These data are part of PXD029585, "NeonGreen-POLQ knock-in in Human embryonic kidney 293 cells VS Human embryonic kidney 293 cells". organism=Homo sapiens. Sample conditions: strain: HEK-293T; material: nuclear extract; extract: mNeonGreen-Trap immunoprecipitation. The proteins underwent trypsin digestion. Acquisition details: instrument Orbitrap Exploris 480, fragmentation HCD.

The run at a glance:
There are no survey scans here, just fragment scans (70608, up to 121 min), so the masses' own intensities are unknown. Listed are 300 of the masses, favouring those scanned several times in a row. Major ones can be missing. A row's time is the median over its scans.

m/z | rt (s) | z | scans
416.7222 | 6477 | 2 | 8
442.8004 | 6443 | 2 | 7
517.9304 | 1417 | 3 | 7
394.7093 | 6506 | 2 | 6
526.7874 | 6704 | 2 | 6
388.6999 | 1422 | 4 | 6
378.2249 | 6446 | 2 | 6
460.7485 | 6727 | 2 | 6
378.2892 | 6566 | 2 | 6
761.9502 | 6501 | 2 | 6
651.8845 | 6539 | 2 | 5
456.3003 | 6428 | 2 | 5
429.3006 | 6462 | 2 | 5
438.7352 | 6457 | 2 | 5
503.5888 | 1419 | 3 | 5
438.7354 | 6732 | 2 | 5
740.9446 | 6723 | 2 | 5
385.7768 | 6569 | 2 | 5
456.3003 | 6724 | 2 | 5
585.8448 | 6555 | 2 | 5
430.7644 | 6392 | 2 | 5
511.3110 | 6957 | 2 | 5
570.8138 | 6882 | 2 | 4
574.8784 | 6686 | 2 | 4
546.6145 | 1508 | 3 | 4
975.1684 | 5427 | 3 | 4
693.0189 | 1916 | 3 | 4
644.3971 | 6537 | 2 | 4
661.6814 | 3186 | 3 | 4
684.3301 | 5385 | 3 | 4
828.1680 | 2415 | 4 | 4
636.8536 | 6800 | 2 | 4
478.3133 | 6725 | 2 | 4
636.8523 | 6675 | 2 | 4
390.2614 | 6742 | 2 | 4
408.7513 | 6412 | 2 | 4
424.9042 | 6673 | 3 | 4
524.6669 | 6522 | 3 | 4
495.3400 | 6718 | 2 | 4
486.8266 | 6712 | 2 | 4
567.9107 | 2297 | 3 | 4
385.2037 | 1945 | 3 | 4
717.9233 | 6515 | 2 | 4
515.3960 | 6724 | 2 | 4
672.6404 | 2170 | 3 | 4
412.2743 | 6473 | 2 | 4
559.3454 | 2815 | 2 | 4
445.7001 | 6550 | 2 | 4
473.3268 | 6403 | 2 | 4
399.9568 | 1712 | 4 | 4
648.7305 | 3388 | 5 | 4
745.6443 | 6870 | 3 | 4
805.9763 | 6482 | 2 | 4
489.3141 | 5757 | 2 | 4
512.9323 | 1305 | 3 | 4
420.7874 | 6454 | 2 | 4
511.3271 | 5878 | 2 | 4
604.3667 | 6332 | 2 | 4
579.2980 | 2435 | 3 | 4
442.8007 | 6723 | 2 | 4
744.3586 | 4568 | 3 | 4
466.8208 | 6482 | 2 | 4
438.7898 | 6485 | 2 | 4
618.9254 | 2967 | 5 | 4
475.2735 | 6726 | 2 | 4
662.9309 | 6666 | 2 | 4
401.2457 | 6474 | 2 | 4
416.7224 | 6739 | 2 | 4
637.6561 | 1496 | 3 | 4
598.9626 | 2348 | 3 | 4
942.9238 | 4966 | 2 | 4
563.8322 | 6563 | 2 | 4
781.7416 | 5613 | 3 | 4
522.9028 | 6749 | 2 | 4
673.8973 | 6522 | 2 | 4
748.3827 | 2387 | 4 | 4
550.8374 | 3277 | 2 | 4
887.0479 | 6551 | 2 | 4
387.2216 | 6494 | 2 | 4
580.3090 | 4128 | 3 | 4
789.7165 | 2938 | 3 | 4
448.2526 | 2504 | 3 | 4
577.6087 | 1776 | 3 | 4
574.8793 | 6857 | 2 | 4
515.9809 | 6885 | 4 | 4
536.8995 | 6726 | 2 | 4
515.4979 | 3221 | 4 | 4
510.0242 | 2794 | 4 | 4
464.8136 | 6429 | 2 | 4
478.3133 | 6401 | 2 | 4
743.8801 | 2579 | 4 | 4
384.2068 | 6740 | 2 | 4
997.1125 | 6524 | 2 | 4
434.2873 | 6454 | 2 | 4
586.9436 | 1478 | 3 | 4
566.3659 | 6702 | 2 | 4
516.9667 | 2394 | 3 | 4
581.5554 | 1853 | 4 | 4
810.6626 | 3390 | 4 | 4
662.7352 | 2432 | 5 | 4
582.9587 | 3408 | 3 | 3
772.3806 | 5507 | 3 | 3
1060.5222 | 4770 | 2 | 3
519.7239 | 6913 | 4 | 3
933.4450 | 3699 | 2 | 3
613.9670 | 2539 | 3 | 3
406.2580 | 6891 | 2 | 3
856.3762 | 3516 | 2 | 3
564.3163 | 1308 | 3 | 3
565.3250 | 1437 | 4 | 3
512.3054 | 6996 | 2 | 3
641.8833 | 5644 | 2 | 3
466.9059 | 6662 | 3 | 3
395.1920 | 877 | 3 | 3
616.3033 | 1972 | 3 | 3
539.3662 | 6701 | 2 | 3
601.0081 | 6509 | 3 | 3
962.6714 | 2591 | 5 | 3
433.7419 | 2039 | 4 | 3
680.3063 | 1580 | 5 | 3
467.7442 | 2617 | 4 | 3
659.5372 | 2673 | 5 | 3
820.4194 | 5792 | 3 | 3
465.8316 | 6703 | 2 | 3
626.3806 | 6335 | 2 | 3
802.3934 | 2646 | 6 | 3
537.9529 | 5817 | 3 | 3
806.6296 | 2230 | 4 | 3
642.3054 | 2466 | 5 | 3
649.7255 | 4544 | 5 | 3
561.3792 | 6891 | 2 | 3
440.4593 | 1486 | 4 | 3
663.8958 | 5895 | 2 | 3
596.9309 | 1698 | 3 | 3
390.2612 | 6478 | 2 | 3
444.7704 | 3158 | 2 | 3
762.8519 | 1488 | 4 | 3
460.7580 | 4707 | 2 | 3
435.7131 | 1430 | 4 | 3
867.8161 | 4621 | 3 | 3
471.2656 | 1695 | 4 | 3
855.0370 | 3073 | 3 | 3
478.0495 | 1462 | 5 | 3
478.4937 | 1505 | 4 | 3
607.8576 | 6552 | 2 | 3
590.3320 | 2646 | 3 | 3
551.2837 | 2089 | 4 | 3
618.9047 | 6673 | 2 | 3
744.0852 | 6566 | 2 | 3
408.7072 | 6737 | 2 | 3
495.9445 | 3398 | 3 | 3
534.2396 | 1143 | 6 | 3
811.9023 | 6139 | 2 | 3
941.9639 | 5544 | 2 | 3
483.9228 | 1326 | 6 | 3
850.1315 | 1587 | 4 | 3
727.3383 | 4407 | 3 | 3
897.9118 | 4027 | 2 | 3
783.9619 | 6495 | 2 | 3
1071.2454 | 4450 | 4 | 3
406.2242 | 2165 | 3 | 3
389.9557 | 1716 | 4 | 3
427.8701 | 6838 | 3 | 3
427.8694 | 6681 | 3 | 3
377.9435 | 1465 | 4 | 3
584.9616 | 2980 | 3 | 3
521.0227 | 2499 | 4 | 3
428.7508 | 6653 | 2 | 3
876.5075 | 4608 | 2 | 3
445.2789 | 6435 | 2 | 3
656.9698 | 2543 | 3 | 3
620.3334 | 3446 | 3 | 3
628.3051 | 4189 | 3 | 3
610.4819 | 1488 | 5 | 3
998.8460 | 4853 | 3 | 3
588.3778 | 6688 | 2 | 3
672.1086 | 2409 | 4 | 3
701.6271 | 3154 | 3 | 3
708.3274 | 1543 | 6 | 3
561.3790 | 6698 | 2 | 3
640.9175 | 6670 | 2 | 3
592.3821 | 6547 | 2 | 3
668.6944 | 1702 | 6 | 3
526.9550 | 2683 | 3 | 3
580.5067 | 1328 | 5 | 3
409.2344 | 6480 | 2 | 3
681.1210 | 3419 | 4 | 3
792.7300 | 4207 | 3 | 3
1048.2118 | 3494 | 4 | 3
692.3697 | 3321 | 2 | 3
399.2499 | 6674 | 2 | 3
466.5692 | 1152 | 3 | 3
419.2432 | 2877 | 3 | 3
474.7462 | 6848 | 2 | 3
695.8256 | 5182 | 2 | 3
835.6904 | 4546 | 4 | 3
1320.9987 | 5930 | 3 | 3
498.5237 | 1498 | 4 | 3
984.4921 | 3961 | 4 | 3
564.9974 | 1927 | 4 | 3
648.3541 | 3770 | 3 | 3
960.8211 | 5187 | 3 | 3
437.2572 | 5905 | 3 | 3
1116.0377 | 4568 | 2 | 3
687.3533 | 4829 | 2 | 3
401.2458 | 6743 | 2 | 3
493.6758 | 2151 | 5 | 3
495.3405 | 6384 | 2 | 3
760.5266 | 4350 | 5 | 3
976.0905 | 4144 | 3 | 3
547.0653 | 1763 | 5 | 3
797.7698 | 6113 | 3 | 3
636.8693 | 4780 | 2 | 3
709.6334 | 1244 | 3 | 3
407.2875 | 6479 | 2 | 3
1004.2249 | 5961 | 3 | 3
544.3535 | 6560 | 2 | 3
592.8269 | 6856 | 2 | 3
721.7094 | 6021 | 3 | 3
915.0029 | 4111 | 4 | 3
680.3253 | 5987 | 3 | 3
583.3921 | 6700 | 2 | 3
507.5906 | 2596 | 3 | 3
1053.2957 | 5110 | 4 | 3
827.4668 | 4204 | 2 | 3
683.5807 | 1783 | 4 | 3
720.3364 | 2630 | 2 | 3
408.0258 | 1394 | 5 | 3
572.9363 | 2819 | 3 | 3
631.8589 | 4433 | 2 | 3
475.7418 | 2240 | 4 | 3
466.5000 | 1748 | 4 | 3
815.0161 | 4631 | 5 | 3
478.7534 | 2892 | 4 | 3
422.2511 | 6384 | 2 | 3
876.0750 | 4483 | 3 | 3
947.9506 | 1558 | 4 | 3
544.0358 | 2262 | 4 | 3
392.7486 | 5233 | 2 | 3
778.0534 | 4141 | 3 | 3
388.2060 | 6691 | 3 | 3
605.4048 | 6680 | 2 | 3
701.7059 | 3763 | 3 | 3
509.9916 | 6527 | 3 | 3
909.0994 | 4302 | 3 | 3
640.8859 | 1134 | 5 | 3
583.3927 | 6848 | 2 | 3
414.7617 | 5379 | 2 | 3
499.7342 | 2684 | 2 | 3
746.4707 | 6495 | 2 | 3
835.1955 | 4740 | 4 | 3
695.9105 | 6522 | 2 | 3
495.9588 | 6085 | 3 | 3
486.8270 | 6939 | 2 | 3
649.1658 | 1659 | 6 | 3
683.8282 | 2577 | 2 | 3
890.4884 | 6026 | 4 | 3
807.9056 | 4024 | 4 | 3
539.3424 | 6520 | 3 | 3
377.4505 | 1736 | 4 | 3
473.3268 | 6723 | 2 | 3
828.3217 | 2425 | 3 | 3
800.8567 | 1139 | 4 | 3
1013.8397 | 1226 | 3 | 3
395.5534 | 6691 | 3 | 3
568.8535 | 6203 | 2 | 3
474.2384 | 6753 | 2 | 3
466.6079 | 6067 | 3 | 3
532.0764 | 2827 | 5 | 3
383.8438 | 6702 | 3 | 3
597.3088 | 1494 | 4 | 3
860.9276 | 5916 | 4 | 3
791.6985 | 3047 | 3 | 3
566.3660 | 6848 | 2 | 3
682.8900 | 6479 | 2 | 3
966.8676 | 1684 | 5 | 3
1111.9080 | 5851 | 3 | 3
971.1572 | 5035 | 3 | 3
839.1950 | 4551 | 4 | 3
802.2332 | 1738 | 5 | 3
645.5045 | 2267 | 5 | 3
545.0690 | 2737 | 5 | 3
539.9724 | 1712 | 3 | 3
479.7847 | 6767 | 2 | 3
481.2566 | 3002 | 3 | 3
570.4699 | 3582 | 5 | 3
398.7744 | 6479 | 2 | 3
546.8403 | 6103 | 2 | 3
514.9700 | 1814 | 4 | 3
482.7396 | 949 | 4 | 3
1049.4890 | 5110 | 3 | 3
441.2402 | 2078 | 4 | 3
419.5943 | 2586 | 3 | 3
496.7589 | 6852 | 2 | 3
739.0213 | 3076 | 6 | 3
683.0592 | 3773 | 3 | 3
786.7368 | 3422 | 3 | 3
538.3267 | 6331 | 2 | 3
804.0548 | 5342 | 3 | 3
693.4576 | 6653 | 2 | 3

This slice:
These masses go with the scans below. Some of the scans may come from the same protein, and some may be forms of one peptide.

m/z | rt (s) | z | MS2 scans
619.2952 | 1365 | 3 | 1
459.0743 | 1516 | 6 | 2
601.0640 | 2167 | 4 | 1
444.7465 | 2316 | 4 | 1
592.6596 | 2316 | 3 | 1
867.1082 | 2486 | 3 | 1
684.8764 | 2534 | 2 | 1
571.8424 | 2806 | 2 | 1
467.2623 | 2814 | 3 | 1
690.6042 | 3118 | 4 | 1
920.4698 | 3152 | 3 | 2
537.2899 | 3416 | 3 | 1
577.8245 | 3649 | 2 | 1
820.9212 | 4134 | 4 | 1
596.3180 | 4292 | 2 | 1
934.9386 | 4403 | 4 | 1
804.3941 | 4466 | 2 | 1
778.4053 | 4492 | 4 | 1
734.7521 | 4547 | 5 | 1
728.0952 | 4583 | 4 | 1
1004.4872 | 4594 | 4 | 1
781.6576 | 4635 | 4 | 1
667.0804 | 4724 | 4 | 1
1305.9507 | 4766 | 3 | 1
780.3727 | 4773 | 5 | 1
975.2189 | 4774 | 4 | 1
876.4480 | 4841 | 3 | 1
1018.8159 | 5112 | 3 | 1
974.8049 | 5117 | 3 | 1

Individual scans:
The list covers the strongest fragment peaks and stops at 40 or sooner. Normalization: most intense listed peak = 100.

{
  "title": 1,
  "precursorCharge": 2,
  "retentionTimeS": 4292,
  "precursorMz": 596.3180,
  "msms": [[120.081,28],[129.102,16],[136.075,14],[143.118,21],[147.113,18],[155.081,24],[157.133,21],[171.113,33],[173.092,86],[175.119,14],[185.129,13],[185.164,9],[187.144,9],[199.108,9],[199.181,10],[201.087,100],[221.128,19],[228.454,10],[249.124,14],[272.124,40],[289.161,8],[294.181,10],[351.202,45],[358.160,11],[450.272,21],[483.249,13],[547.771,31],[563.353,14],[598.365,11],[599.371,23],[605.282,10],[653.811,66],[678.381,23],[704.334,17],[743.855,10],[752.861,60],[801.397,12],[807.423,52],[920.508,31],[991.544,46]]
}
Top hit: AEALEDLVGFK 99%
Source protein: Proliferation marker protein Ki-67 (MKI67, P46013)
Explained peaks: b2 at 201.087, a2 at 173.092, y7 at 807.423, y9 at 991.544, y3 at 351.202, b3 at 272.124, y8 at 920.508, imm F at 120.081, y6 at 678.381, int. AL-CO at 157.133, y4 at 450.272, y1 at 147.113, y1-H2O at 129.102, y5 at 563.353, int. AL at 185.129, int. LED at 358.160, y2 at 294.181

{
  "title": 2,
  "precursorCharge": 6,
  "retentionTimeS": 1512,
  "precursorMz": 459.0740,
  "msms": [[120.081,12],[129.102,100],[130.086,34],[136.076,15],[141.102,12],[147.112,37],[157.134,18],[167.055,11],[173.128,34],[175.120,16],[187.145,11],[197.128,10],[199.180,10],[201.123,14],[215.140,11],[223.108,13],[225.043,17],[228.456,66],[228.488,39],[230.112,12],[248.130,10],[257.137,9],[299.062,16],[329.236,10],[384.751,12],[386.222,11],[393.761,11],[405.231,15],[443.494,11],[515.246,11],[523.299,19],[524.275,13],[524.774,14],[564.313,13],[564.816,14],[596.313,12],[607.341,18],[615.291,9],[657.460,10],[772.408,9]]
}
Top hit: LTQTSGQSTHTHKEPASGDEGIKVLK 60%
Source protein: Proliferation marker protein Ki-67 (MKI67, P46013), if the peptide is right
Explained peaks: y1-H2O at 129.102, y1 at 147.112, y1-NH3 at 130.086, y10++ at 523.299, y12++ at 607.341, y12+++ at 405.231, y7-H2O++ at 384.751, a2 at 187.145, b2 at 215.140, y7++ at 393.761, y6 at 657.460, y6++ at 329.236, b2-H2O at 197.128

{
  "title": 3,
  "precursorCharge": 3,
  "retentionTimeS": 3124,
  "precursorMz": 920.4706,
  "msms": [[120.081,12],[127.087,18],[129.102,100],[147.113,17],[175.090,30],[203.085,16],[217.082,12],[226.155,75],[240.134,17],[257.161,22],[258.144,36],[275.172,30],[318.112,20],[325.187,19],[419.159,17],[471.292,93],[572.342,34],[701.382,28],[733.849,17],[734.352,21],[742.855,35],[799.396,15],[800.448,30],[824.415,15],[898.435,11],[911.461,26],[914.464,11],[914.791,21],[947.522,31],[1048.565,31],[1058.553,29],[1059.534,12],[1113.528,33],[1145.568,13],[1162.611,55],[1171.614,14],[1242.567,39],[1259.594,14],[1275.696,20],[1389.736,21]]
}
Top hit: AMDTPKPAVSDEKNINTFVETPVQK 99%
Source protein: Proliferation marker protein Ki-67 (MKI67, P46013)
Explained peaks: y1-H2O at 129.102, y4 at 471.292, int. PK at 226.155, y10 at 1162.611, b12 at 1242.567, y2-NH3 at 258.144, b14++ at 742.855, y5 at 572.342, b11 at 1113.528, y9 at 1048.565, y8 at 947.522, a2 at 175.090, y7 at 800.448, y2 at 275.172, y19++ at 1058.553, y6 at 701.382, b9 at 911.461, y2-H2O at 257.161, precursor-NH3+++ at 914.791, y12 at 1389.736, b14-H2O++ isotope at 734.352, y11 at 1275.696, b3 at 318.112, int. PVQ at 325.187, b4 at 419.159, y1 at 147.113, b14-H2O++ at 733.849, b2 at 203.085, b15++ at 799.396, imm F at 120.081, int. DT at 217.082, b17-NH3++ at 898.435, precursor-H2O+++ at 914.464

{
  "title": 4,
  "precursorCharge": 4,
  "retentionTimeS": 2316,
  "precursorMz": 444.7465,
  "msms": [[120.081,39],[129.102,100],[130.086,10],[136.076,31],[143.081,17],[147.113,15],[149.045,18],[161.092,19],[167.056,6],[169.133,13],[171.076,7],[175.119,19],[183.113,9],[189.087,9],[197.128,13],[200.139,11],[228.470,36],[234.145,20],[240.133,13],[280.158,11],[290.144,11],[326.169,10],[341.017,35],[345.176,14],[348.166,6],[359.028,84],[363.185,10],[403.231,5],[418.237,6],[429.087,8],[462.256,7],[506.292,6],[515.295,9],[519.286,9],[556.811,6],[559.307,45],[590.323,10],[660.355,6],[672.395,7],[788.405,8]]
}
Top hit: STEFRNIQKLPVESK 99%
Source protein: Proliferation marker protein Ki-67 (MKI67, P46013)
Explained peaks: y1-H2O at 129.102, y5 at 559.307, imm F at 120.081, y2 at 234.145, a2 at 161.092, y1 at 147.113, y3-H2O at 345.176, y5++ at 280.158, y1-NH3 at 130.086, int. PVE at 326.169, y3 at 363.185, b2 at 189.087, y4 at 462.256, y6 at 672.395, b2-H2O at 171.076

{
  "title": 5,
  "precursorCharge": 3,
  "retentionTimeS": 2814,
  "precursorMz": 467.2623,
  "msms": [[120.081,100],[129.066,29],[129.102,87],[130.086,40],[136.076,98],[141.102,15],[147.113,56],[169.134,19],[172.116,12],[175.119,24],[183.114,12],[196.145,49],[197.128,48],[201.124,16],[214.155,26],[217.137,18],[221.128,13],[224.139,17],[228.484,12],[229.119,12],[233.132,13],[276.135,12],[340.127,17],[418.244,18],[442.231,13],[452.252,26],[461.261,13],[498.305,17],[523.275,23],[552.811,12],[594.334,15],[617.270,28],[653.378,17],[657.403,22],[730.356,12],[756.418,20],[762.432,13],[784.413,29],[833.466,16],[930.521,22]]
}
Top hit: QILDPAARVTGMK 90%
Source protein: Proliferation marker protein Ki-67 (MKI67, P46013)
Explained peaks: y1-H2O at 129.102, y1 at 147.113, y1-NH3 at 130.086, a2 at 214.155, b4-H2O at 452.252, y10++ at 523.275, y9 at 930.521, b2-H2O at 224.139, y8 at 833.466, y7 at 762.432, precursor-H2O+++ at 461.261, b11-H2O++ at 552.811

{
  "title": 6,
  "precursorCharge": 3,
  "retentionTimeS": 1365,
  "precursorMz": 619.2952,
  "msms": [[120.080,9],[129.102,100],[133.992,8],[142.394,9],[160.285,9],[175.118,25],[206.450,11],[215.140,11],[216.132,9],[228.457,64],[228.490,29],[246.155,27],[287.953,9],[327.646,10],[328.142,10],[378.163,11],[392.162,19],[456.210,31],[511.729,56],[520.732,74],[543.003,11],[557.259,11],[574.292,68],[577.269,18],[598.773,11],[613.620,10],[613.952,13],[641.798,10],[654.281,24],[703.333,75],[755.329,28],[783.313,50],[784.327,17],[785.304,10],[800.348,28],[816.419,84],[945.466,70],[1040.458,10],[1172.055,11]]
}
Top hit: HRDMNEKELEAQEAR 99%
Source protein: RNA polymerase II-associated factor 1 homolog (PAF1, Q8N7H5)
Explained peaks: y7 at 816.419, y6 at 703.333, b8++ at 520.732, y8 at 945.466, y5 at 574.292, b8-H2O++ at 511.729, b6 at 783.313, b7++ at 456.210, y2 at 246.155, y1 at 175.118, b5 at 654.281, b6++ at 392.162, b9++ at 577.269, precursor-NH3+++ isotope at 613.952, y5-NH3 at 557.259, b8 at 1040.458, precursor-NH3+++ at 613.620, b5++ at 327.646, b10++ at 641.798

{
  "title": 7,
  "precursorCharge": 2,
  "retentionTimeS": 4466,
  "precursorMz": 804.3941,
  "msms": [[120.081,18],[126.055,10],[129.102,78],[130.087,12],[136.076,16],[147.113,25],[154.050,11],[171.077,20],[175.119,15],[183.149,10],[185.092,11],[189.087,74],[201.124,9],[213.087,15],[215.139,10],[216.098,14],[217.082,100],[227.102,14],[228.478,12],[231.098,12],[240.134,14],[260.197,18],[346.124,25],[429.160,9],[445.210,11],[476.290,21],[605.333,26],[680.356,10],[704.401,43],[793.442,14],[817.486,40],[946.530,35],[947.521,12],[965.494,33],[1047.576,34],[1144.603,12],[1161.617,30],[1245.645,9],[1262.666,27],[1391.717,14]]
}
Top hit: SEETNTEIVECILK 99%
Source protein: Proliferation marker protein Ki-67 (MKI67, P46013)
Explained peaks: b2 at 217.082, y1-H2O at 129.102, a2 at 189.087, y6 at 704.401, y7 at 817.486, y8 at 946.530, y9 at 1047.576, y10 at 1161.617, y11 at 1262.666, y5 at 605.333, b3 at 346.124, y1 at 147.113, y4 at 476.290, y2 at 260.197, int. ET-H2O at 213.087, int. TN at 216.098, y12 at 1391.717, y1-NH3 at 130.087, int. ET at 231.098, y10-NH3 at 1144.603, int. IVEC at 445.210, b4-H2O at 429.160, y11-NH3 at 1245.645

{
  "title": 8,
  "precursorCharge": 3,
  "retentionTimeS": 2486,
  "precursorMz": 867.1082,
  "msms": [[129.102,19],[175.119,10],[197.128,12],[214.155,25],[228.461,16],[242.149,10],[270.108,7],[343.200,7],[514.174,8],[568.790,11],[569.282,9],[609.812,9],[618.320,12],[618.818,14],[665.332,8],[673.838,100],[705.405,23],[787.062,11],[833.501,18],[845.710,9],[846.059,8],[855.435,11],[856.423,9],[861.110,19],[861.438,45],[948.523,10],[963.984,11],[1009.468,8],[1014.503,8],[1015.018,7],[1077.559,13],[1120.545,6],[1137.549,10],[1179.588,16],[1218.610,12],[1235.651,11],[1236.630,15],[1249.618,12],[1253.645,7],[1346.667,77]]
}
Top hit: QLTQTTHTDKVPGDEDKGINVFR 99%
Source protein: Proliferation marker protein Ki-67 (MKI67, P46013)
Explained peaks: y12++ at 673.838, y12 at 1346.667, precursor-NH3+++ at 861.438, a2 at 214.155, y6 at 705.405, precursor-H2O+++ at 861.110, y7 at 833.501, y21++ at 1179.588, b11-NH3 at 1236.630, b11-NH3++ at 618.818, y9 at 1077.559, int. VP at 197.128, b11-H2O++ at 618.320, y11 at 1249.618, b10-H2O++ at 568.790, y17++ at 963.984, b2 at 242.149, b10-NH3 at 1137.549, y1 at 175.119, y8 at 948.523, b10-NH3++ at 569.282, int. PGDED at 514.174, y12-NH3++ at 665.332, b9-NH3 at 1009.468, y18++ at 1014.503, b3 at 343.200, int. PGD at 270.108, b11 at 1253.645, y20-NH3++ at 1120.545

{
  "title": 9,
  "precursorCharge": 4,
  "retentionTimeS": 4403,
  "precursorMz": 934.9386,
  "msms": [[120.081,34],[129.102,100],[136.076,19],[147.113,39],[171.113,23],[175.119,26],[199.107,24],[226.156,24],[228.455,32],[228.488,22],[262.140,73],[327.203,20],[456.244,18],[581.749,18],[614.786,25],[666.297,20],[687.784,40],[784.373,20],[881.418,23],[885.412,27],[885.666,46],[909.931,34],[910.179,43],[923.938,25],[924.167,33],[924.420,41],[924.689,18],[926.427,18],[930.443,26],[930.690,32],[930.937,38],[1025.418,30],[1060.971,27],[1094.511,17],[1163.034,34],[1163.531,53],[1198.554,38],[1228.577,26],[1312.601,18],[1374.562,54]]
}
Top hit: TPKEEAQSLEDLAGFKELFQTPDHTEESTTDDK 90%
Source protein: Proliferation marker protein Ki-67 (MKI67, P46013)
Explained peaks: y1-H2O at 129.102, y2 at 262.140, y12 at 1374.562, y20++ isotope at 1163.531, y31++++ isotope at 885.666, y12++ at 687.784, y1 at 147.113, y21++ at 1198.554, precursor-NH3++++ isotope at 930.937, imm F at 120.081, y20++ at 1163.034, precursor-NH3++++ at 930.690, y9 at 1025.418, y31++++ at 885.412, y18++ at 1060.971, precursor-H2O++++ at 930.443, b11 at 1228.577, b11++ at 614.786, b2 at 199.107, int. PK at 226.156, a2 at 171.113, b7 at 784.373, b3 at 327.203, y6 at 666.297, y10++ at 581.749, y23++ at 1312.601, b4 at 456.244, y29+++ at 1094.511

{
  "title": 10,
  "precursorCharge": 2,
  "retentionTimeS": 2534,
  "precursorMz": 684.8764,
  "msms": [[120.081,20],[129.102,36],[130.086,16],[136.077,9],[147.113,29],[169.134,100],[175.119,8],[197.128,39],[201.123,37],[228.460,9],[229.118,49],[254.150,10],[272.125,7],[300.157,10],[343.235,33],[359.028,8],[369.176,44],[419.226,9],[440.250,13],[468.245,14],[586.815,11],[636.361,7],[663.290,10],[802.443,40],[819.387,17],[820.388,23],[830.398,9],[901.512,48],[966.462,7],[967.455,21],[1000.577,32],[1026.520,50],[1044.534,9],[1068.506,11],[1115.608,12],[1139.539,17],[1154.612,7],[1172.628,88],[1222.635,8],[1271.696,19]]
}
Top hit: PVGDVVSTRDPVK 99%
Source protein: Proliferation marker protein Ki-67 (MKI67, P46013)
Explained peaks: a2 at 169.134, y11 at 1172.628, b10 at 1026.520, y8 at 901.512, b4 at 369.176, y7 at 802.443, b2 at 197.128, y1-H2O at 129.102, y3 at 343.235, y9 at 1000.577, y1 at 147.113, y12 at 1271.696, y1-NH3 at 130.086, b5 at 468.245, y4-H2O at 440.250, y10 at 1115.608, y11++ at 586.815, b3 at 254.150, b12 at 1222.635, int. VGD at 272.125, y11-H2O at 1154.612

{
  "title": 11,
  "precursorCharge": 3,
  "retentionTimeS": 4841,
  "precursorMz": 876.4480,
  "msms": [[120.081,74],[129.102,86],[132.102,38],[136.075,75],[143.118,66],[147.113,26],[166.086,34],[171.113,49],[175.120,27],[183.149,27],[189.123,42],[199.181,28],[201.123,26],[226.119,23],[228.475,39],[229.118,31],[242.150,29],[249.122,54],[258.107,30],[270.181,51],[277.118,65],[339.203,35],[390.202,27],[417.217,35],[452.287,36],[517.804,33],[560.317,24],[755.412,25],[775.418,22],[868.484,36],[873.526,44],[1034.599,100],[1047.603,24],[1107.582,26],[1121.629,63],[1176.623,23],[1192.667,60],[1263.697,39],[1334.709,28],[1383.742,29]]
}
Top hit: EFIYYADVKDPEHFPFVVLGNK 60%
Source protein: Ras-related protein Rab-9B (RAB9B, Q9NP90), if the peptide is right
Explained peaks: y1-H2O at 129.102, imm Y at 136.075, imm F at 120.081, b2 at 277.118, a2 at 249.122, y8 at 873.526, y12 at 1383.742, b3 at 390.202, y1 at 147.113
Probably mixed in: AVVM(ox)PLQLIQEQAASPNAEIHILK/3 at m/z 877.15, with b2 at 171.113, b3 at 270.181, b4 at 417.217, b7 at 755.412, y9 at 1034.599, y10 at 1121.629, y11 at 1192.667

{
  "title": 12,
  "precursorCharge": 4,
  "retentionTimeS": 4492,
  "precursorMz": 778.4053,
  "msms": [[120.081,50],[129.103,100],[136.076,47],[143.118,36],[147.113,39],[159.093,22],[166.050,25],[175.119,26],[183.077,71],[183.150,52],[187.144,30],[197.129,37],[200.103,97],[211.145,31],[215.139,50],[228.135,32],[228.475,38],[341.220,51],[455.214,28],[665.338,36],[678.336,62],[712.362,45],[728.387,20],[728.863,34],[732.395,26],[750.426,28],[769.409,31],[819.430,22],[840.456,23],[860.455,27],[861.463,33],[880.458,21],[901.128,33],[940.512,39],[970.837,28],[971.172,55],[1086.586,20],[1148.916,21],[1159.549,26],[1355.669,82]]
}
Top hit: AQPLEDLAGLKELFQTPVCTDKPTTHEK picked at isotope +1 90%
Source protein: Proliferation marker protein Ki-67 (MKI67, P46013)
Explained peaks: y1-H2O at 129.103, b2 at 200.103, y12 at 1355.669, b2-NH3 at 183.077, y12++ at 678.336, y26+++ isotope at 971.172, imm F at 120.081, y6 at 712.362, y1 at 147.113, y13++ at 728.863, int. PLED at 455.214, y26+++ at 970.837, y10 at 1159.549, y7 at 840.456, y22+++ at 819.430

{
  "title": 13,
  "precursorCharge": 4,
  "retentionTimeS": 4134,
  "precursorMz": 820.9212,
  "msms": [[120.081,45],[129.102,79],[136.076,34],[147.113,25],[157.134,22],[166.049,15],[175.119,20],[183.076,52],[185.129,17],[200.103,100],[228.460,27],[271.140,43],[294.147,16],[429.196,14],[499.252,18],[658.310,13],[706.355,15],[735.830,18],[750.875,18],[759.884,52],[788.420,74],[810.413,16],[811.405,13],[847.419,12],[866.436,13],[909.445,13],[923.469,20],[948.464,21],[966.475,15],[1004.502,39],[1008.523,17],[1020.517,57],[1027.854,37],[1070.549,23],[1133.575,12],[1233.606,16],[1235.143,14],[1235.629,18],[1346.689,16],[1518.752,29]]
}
Top hit: AQALEDLAGFKELFQTPGTDKPTTDEKTTK 90%
Source protein: Proliferation marker protein Ki-67 (MKI67, P46013)
Explained peaks: b2 at 200.103, y1-H2O at 129.102, y9 at 1020.517, b2-NH3 at 183.076, y14++ at 759.884, imm F at 120.081, b3 at 271.140, y18++ at 1004.502, y28+++ at 1027.854, y14 at 1518.752, y1 at 147.113, y29+++ at 1070.549, int. AL-CO at 157.134, y8 at 923.469, int. PGTDK at 499.252, y14-H2O++ at 750.875, int. AL at 185.129, y15++ at 810.413, y12-H2O at 1346.689, y26+++ at 966.475, y22++ at 1235.143, int. ALED at 429.196, y23+++ at 847.419

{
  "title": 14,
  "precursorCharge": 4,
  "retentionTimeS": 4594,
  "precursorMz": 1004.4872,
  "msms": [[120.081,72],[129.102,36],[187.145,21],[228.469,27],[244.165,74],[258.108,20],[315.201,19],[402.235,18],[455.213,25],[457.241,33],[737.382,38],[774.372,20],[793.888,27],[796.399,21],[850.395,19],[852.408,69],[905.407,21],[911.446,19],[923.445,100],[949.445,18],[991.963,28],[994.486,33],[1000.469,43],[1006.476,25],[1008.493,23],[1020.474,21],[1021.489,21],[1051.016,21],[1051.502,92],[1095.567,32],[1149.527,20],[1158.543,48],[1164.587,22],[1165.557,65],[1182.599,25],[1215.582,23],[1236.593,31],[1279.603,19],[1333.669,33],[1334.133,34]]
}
Top hit: EKAQPLEDLASFQELSQTPGHTEELANGAADSFTSAPK 98%
Source protein: Proliferation marker protein Ki-67 (MKI67, P46013)
Explained peaks: y9 at 923.445, y11 at 1051.502, y2 at 244.165, imm F at 120.081, y8 at 852.408, y12 at 1165.557, y23++ at 1158.543, y20++ at 1000.469, y7 at 737.382, y1-H2O at 129.102, y10 at 994.486, b4 at 457.241, b10 at 1095.567, y13 at 1236.593, y20-NH3++ at 991.963, b14++ at 793.888, b11 at 1182.599, int. PLED at 455.213, b18++ at 1008.493, b11-H2O at 1164.587, y23-H2O++ at 1149.527, int. QE at 258.108, b8 at 911.446, y3 at 315.201, y25++ at 1279.603, y4 at 402.235

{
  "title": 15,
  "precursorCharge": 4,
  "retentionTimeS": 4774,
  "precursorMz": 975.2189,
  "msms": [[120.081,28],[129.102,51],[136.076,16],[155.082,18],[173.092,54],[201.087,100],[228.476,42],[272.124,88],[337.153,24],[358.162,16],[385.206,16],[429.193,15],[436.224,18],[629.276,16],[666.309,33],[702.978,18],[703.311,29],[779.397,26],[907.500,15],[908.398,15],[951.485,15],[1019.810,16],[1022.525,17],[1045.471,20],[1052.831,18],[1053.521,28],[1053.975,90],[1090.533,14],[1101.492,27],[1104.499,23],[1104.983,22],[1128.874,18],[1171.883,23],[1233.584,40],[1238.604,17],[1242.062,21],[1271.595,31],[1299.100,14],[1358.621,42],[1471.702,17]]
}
Top hit: AEALEDLVGFKELFQTPGHTEESMTDDKITEVSCK 99%
Source protein: Proliferation marker protein Ki-67 (MKI67, P46013)
Explained peaks: b2 at 201.087, y19++ at 1053.975, b3 at 272.124, a2 at 173.092, y1-H2O at 129.102, y6 at 666.309, y19+++ isotope at 703.311, imm F at 120.081, y7 at 779.397, y3 at 337.153, y20++ at 1104.499, y31+++ at 1171.883, y22++ at 1242.062, y19-NH3++ at 1045.471, int. PG at 155.082, y19+++ at 702.978, y30+++ at 1128.874, y4 at 436.224, y28+++ at 1052.831, y11 at 1238.604, y9 at 1022.525, y27+++ at 1019.810, b6 at 629.276, b4 at 385.206, int. LED at 358.162, y16++ at 908.398, y8 at 907.500, y29+++ at 1090.533
Probably mixed in: SSGTFLSGLSDCTNVTFSK/2 at m/z 975.96, with y10 at 1101.492, y12 at 1271.595, y13 at 1358.621, y14 at 1471.702

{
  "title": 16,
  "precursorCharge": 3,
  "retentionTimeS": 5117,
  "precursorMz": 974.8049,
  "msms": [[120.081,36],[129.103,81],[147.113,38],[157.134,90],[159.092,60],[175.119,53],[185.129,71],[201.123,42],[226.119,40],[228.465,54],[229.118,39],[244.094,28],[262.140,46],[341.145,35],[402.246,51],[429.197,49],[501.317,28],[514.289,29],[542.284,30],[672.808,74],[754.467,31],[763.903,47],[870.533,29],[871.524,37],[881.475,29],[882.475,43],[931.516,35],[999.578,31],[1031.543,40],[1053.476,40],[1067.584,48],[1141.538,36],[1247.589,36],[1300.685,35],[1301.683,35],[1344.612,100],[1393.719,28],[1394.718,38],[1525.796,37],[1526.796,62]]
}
Top hit: ALEDLVDFKELFSAPGHTEESMTIDK 90%
Source protein: Proliferation marker protein Ki-67 (MKI67, P46013)
Explained peaks: y12 at 1344.612, a2 at 157.134, y1-H2O at 129.103, y12++ at 672.808, b2 at 185.129, b4 at 429.197, y2 at 262.140, y9 at 1053.476, b9 at 1031.543, int. APG at 226.119, y1 at 147.113, y20++ at 1141.538, imm F at 120.081, b5 at 542.284, a5 at 514.289

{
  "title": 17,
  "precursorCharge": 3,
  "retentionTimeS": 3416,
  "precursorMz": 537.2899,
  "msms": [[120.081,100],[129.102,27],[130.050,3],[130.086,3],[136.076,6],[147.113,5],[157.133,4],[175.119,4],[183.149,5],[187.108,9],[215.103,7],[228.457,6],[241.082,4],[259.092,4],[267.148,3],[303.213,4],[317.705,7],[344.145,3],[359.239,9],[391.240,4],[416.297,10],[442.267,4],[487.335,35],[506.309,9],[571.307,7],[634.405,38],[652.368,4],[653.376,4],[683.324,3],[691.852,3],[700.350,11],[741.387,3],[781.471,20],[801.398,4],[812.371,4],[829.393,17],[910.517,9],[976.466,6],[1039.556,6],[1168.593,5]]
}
Top hit: KVDVEEEFFALRK 99%
Source protein: Proliferation marker protein Ki-67 (MKI67, P46013)
Explained peaks: imm F at 120.081, y5 at 634.405, y4 at 487.335, y1-H2O at 129.102, y6 at 781.471, b7 at 829.393, b6 at 700.350, y3 at 416.297, int. VD-CO at 187.108, y7 at 910.517, b5 at 571.307, int. VD at 215.103, y5++ at 317.705, b8 at 976.466, y8 at 1039.556, y9 at 1168.593, y1 at 147.113, b4 at 442.267, int. EE at 259.092, int. EE-H2O at 241.082, a7 at 801.398, y6++ at 391.240, y2 at 303.213, b7-NH3 at 812.371, y1-NH3 at 130.086, y11++ at 691.852, int. DVE at 344.145, b6-NH3 at 683.324, y12++ at 741.387

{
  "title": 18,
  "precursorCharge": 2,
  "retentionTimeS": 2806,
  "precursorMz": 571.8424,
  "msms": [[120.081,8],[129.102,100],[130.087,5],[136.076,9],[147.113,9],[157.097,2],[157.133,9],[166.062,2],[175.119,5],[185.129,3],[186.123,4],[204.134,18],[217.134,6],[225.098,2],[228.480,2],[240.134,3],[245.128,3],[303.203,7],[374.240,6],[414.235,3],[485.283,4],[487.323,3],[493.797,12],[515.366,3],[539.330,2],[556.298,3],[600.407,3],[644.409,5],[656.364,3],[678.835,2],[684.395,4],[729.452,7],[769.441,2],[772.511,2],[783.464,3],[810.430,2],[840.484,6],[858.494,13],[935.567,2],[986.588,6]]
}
Top hit: GVKEELLAVGK 99%
Source protein: Proliferation marker protein Ki-67 (MKI67, P46013)
Explained peaks: a2 at 129.102, y2 at 204.134, y8 at 858.494, y9++ at 493.797, int. LA-CO at 157.133, y1 at 147.113, y3 at 303.203, y7 at 729.452, y9 at 986.588, b8 at 840.484, y4 at 374.240, y1-NH3 at 130.087, y9-NH3++ at 485.283, y2-H2O at 186.123, int. LA at 185.129, b6 at 656.364, y5 at 487.323, y6 at 600.407, b4 at 414.235, b2 at 157.097, b7 at 769.441

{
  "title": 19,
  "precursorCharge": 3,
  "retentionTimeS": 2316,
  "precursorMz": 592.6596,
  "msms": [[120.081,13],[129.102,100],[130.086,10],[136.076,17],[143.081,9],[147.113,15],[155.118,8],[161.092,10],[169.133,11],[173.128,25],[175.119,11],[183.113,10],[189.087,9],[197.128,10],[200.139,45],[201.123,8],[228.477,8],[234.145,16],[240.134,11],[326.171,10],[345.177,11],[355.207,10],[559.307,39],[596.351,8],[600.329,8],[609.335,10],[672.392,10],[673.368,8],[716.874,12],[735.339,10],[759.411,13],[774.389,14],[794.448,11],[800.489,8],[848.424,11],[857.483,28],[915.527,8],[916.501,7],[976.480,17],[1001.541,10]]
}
The same neutral mass as scan 4, in a different charge state and at about the same time. The peaks in common include that scan's b2, y1, y2, y5 and y6.
Top hit: STEFRNIQKLPVESK 99%
Source protein: Proliferation marker protein Ki-67 (MKI67, P46013)
Explained peaks: y1-H2O at 129.102, y5 at 559.307, b8 at 976.480, y2 at 234.145, y1 at 147.113, imm F at 120.081, y13++ at 794.448, b7 at 848.424, y3-H2O at 345.177, b10++ at 609.335, b6 at 735.339, a2 at 161.092, y1-NH3 at 130.086, y6 at 672.392, int. PVE at 326.171, b2 at 189.087, y7 at 800.489, b10-H2O++ at 600.329

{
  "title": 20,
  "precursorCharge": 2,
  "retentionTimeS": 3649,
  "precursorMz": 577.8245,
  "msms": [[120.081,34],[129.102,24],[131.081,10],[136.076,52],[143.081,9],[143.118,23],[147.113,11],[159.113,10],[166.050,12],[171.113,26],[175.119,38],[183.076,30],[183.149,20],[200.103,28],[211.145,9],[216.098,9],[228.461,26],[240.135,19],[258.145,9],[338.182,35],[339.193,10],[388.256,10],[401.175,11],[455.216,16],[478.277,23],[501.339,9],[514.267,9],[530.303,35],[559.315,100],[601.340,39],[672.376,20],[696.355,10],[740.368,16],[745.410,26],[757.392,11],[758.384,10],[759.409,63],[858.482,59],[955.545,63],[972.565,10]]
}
Top hit: AQPLEDLAGLK 99%
Source protein: Proliferation marker protein Ki-67 (MKI67, P46013)
Explained peaks: y9 at 955.545, b2-NH3 at 183.076, b2 at 200.103, y7 at 745.410, y1-H2O at 129.102, y9++ at 478.277, int. PLED at 455.216, y1 at 147.113, y4 at 388.256, y5 at 501.339
Probably mixed in: VASVSQNAIVSAAGNIAR/3 at m/z 576.65, with b2 at 171.113, y1 at 175.119, b3 at 258.145, y5 at 530.303, y6 at 601.340, y7 at 672.376, y8 at 759.409, y9 at 858.482

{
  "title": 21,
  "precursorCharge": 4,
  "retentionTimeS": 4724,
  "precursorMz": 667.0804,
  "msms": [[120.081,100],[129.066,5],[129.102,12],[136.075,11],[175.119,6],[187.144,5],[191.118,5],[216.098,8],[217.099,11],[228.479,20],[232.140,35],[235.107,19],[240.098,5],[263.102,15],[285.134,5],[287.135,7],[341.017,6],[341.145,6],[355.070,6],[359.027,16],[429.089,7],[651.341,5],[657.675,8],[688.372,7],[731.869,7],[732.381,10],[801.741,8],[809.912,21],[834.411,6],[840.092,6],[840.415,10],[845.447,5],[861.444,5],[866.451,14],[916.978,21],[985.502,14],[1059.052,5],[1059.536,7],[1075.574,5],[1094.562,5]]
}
Top hit: FDSQAFHTIGVEFLNRDLEVDGR 99%
Source protein: Ras-related protein Rab-9B (RAB9B, Q9NP90)
Explained peaks: imm F at 120.081, y2 at 232.140, y16++ at 916.978, y14++ at 809.912, a2 at 235.107, b2 at 263.102, y15++ at 866.451, y17++ at 985.502, int. SQ at 216.098, y21+++ at 801.741, y6 at 688.372, y12++ at 731.869, int. SQA at 287.135, y22+++ at 840.092, y1 at 175.119, y18++ at 1059.052, y19++ at 1094.562, int. FH at 285.134

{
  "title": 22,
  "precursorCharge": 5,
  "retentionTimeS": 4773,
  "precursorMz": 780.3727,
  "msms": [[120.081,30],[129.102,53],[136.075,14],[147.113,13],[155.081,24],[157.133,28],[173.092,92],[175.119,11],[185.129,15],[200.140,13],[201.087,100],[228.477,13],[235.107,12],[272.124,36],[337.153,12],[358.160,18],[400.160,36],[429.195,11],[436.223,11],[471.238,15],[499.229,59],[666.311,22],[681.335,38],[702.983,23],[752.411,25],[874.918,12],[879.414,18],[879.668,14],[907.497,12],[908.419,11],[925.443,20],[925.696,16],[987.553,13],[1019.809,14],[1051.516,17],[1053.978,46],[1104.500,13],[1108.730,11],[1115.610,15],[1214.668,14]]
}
The same neutral mass as scan 15, in a different charge state and at about the same time. Shared peaks include scan 15's y4, y6, y8, y16++, y19++, y19+++, y20++ and y27+++.
Top hit: AEALEDLVGFKELFQTPGHTEESMTDDKITEVSCK 90%
Source protein: Proliferation marker protein Ki-67 (MKI67, P46013)
Explained peaks: b2 at 201.087, a2 at 173.092, y1-H2O at 129.102, y19++ at 1053.978, b3 at 272.124, imm F at 120.081, int. AL-CO at 157.133, int. PG at 155.081, y19+++ at 702.983, y6 at 666.311, int. LED at 358.160, int. AL at 185.129, y27+++ at 1019.809, y1 at 147.113, y20++ at 1104.500, y8 at 907.497, y3 at 337.153, int. ALED at 429.195, y16++ at 908.419, y4 at 436.223

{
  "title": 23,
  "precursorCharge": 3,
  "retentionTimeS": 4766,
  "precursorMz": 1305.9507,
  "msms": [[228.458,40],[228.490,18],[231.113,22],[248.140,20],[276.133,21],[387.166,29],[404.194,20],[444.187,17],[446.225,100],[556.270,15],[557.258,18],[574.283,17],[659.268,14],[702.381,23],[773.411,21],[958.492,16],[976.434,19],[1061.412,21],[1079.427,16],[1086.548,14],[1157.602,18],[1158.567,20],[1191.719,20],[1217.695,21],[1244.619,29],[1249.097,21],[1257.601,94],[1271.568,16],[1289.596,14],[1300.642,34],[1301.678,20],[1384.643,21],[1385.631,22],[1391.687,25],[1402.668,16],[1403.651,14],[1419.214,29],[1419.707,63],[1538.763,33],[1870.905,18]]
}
Top hit: QFQGTDSGEEPLLPTSESFGGNVFFSAQNAAKQPSDK 90%
Source protein: Proliferation marker protein Ki-67 (MKI67, P46013)
Explained peaks: y4 at 446.225, y24++ at 1257.601, y27++ isotope at 1419.707, y14 at 1538.763, y27++ at 1419.214, y12 at 1244.619, b3-NH3 at 387.166, y13 at 1391.687, y6 at 702.381, b13-NH3 at 1385.631, y7 at 773.411, b10-H2O at 1061.412, y24-NH3++ at 1249.097, b2 at 276.133, b13-H2O at 1384.643, b3 at 404.194, a2 at 248.140, y22++ at 1158.567, y5-NH3 at 557.258, y11 at 1157.602, b4-NH3 at 444.187, y5 at 574.283, y9 at 958.492, b13 at 1402.668, b12-H2O at 1271.568, b10 at 1079.427, y5-H2O at 556.270, b6-H2O at 659.268, y10 at 1086.548

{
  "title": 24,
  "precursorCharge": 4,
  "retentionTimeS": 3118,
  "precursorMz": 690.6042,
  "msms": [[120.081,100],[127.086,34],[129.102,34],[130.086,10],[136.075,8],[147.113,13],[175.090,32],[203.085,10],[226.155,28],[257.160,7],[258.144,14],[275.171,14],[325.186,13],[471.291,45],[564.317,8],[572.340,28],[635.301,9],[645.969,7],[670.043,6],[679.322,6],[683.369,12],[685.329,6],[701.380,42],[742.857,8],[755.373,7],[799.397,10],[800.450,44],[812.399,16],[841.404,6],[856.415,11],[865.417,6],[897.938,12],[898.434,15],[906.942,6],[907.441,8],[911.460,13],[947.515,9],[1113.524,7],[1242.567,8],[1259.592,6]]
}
Same neutral mass as scan 3, in a different charge state and at about the same time. The peaks in common include that scan's b15++, y1, y2, y4, y5, y6, y7 and y8.
Top hit: AMDTPKPAVSDEKNINTFVETPVQK 99%
Source protein: Proliferation marker protein Ki-67 (MKI67, P46013)
Explained peaks: imm F at 120.081, y4 at 471.291, y7 at 800.450, y6 at 701.380, y1-H2O at 129.102, a2 at 175.090, int. PK at 226.155, y5 at 572.340, b8 at 812.399, b17-NH3++ at 898.434, y2-NH3 at 258.144, y2 at 275.171, y1 at 147.113, int. PVQ at 325.186, b9 at 911.460, y6-H2O at 683.369, b17-H2O++ at 897.938, b16++ at 856.415, b15++ at 799.397, b2 at 203.085, y1-NH3 at 130.086, y8 at 947.515, b14++ at 742.857, b17++ isotope at 907.441, b12 at 1242.567, y2-H2O at 257.160, b11 at 1113.524, b17++ at 906.942

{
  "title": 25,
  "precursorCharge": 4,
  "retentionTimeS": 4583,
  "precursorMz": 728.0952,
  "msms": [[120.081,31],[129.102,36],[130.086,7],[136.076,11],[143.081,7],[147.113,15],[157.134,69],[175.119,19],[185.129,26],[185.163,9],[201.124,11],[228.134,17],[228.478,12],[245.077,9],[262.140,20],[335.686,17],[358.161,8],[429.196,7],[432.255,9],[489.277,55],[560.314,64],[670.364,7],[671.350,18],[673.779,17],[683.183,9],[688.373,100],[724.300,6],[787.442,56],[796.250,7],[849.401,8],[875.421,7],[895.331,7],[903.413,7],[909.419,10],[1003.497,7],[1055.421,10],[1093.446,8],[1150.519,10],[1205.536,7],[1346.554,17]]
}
Top hit: ALEDLAGFKELFQTPGHTEESMTDDK 90%
Source protein: Proliferation marker protein Ki-67 (MKI67, P46013)
Explained peaks: a2 at 157.134, y1-H2O at 129.102, imm F at 120.081, b2 at 185.129, y2 at 262.140, y12 at 1346.554, y12++ at 673.779, y1 at 147.113, y9 at 1055.421, int. LED at 358.161, y1-NH3 at 130.086, b4 at 429.196, y13++ at 724.300

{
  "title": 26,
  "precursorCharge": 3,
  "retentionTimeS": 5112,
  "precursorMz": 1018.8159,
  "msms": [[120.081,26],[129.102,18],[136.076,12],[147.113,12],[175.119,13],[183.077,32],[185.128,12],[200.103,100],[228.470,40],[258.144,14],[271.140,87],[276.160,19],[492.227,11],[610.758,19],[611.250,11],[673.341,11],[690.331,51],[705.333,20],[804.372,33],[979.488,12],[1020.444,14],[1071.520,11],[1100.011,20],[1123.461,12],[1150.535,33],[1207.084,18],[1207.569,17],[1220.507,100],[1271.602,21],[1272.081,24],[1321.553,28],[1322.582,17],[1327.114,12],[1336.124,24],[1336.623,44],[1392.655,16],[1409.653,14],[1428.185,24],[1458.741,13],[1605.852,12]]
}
Top hit: AQALEELTGFRELFQTPCTDNPTTDEK 99%
Source protein: Proliferation marker protein Ki-67 (MKI67, P46013)
Explained peaks: b2 at 200.103, y11 at 1220.507, b3 at 271.140, y6 at 690.331, y23++ isotope at 1336.623, y7 at 804.372, y20++ at 1150.535, b2-NH3 at 183.077, y12 at 1321.553, imm F at 120.081, y23++ at 1336.124, y25++ at 1428.185, y22++ at 1271.602, y19++ at 1100.011, y11++ at 610.758, y2 at 276.160, y21++ at 1207.084, y1-H2O at 129.102, y24++ at 1392.655, y9 at 1020.444, y2-H2O at 258.144, b13 at 1458.741, b14 at 1605.852, int. AL at 185.128, y1 at 147.113, y10 at 1123.461, y23-H2O++ at 1327.114, y4 at 492.227, b12++ at 673.341

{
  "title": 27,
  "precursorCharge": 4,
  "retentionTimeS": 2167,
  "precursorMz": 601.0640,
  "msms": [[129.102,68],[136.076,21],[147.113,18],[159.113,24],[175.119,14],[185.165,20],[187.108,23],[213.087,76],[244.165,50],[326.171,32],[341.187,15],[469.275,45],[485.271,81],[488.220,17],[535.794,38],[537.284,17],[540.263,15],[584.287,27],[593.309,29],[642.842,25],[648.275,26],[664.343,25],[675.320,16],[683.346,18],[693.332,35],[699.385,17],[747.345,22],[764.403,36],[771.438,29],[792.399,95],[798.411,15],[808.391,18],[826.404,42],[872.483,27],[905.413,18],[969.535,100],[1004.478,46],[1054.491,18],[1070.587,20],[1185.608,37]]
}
Top hit: VSYRASQPDLVDTPTSSKPQPK 99%
Source protein: Proliferation marker protein Ki-67 (MKI67, P46013)
Explained peaks: y9 at 969.535, b7 at 792.399, y9++ at 485.271, int. PD at 213.087, y1-H2O at 129.102, y2 at 244.165, b9 at 1004.478, y4 at 469.275, y10++ at 535.794, y11 at 1185.608, a7 at 764.403, int. PDL at 326.171, y11++ at 593.309, y7 at 771.438, y8 at 872.483, b6 at 664.343, y12++ at 642.842, a2 at 159.113, b2 at 187.108, imm Y at 136.076, y10 at 1070.587, y1 at 147.113, y15+++ at 537.284, y13++ at 699.385, int. PDLVD at 540.263
Probably mixed in: IERPGEGSPMVDNPM(ox)R/3 at m/z 600.95, with y1 at 175.119, y5 at 648.275, y6 at 747.345, b8 at 826.404, b10 at 1054.491

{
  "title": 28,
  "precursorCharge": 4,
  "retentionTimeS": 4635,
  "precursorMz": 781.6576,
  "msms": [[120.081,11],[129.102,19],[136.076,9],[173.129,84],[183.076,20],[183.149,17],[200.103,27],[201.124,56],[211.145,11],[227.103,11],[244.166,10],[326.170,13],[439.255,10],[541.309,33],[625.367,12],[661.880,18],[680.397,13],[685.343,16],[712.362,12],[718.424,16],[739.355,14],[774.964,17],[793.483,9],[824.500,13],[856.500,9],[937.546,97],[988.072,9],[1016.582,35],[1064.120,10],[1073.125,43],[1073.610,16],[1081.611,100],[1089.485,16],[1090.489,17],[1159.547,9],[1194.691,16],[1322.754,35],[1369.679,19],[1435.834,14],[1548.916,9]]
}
Top hit: AQPLEDLAGLKELFQTPICTDKPTTHEK 60%
Source protein: Proliferation marker protein Ki-67 (MKI67, P46013), if the peptide is right
Explained peaks: b2 at 200.103, b2-NH3 at 183.076, y12 at 1369.679, y1-H2O at 129.102, y12++ at 685.343, y6 at 712.362, imm F at 120.081, y10 at 1159.547

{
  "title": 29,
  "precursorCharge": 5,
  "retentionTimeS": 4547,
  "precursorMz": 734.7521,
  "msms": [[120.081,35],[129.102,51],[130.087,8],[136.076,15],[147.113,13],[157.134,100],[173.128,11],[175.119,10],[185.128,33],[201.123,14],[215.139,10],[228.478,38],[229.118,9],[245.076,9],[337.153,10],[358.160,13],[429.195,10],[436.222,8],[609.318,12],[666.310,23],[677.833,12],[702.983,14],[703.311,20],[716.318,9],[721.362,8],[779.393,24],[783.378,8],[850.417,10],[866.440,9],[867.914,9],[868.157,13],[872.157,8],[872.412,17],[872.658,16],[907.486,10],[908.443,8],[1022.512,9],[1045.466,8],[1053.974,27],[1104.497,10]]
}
Relative to scan 25, the neutral mass is about 760.37 Da heavier. Recurring here: that scan's b2, b4 and y1. Moved by the same mass, divided by the ion's charge: scan 25's y2 to 1022.512 (y9 here), y12++ to 1053.974 (y19++ here), y13++ to 1104.497 (y20++ here).
Top hit: ALEDLAGFKELFQTPGHTEESMTDDKITEVSCK 90%
Source protein: Proliferation marker protein Ki-67 (MKI67, P46013)
Explained peaks: a2 at 157.134, y1-H2O at 129.102, imm F at 120.081, b2 at 185.128, y19++ at 1053.974, y7 at 779.393, y6 at 666.310, y19+++ isotope at 703.311, int. DL-CO at 201.123, y19+++ at 702.983, y1 at 147.113, int. LED at 358.160, int. IT at 215.139, y3 at 337.153, b4 at 429.195, y8 at 907.486, y20++ at 1104.497, y9 at 1022.512, int. ED at 245.076, int. DL at 229.118, y19-NH3++ at 1045.466, y4 at 436.222, y1-NH3 at 130.087

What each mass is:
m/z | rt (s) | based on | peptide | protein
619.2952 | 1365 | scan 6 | HRDMNEKELEAQEAR | PAF1
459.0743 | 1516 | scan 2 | LTQTSGQSTHTHKEPASGDEGIKVLK (uncertain) | MKI67, if the peptide is right
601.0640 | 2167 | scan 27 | VSYRASQPDLVDTPTSSKPQPK | MKI67
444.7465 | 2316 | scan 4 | STEFRNIQKLPVESK | MKI67
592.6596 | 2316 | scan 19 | STEFRNIQKLPVESK | MKI67
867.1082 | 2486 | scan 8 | QLTQTTHTDKVPGDEDKGINVFR | MKI67
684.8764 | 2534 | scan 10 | PVGDVVSTRDPVK | MKI67
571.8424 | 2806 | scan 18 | GVKEELLAVGK | MKI67
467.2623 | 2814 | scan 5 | QILDPAARVTGMK | MKI67
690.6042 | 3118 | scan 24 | AMDTPKPAVSDEKNINTFVETPVQK | MKI67
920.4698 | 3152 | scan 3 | AMDTPKPAVSDEKNINTFVETPVQK | MKI67
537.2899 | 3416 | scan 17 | KVDVEEEFFALRK | MKI67
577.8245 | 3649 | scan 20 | AQPLEDLAGLK | MKI67
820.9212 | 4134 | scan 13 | AQALEDLAGFKELFQTPGTDKPTTDEKTTK | MKI67
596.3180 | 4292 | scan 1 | AEALEDLVGFK | MKI67
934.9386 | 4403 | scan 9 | TPKEEAQSLEDLAGFKELFQTPDHTEESTTDDK | MKI67
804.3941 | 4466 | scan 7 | SEETNTEIVECILK | MKI67
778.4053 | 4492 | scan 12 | AQPLEDLAGLKELFQTPVCTDKPTTHEK picked at isotope +1 | MKI67
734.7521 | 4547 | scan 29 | ALEDLAGFKELFQTPGHTEESMTDDKITEVSCK | MKI67
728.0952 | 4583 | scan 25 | ALEDLAGFKELFQTPGHTEESMTDDK | MKI67
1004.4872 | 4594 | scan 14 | EKAQPLEDLASFQELSQTPGHTEELANGAADSFTSAPK | MKI67
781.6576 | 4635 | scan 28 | AQPLEDLAGLKELFQTPICTDKPTTHEK (uncertain) | MKI67, if the peptide is right
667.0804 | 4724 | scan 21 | FDSQAFHTIGVEFLNRDLEVDGR | RAB9B
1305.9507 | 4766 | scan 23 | QFQGTDSGEEPLLPTSESFGGNVFFSAQNAAKQPSDK | MKI67
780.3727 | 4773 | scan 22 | AEALEDLVGFKELFQTPGHTEESMTDDKITEVSCK | MKI67
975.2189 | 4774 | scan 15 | AEALEDLVGFKELFQTPGHTEESMTDDKITEVSCK | MKI67
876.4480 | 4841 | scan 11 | EFIYYADVKDPEHFPFVVLGNK (uncertain) | RAB9B, if the peptide is right
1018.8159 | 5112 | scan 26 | AQALEELTGFRELFQTPCTDNPTTDEK | MKI67
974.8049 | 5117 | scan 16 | ALEDLVDFKELFSAPGHTEESMTIDK | MKI67

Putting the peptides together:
- Scans 1, 3, 4, 5, 7, 8, 9, 10, 12, 13, 14, 15, 16, 17, 18, 19, 20, 22, 23, 24, 25, 26, 27 and 29: 21 peptides of Proliferation marker protein Ki-67 (MKI67, P46013). These scans cover residues 787-823, 878-906, 1033-1043, 1074-1086, 1461-1488, 1517-1529, 1735-1756, 1826-1852, 1950-1982, 2065-2097, 2139-2161, 2310-2339, 2386-2410, 2431-2465, 2555-2580, 2910-2947 and 2970-2982 of its 3256 residues. Scans 2 and 28 may belong here too.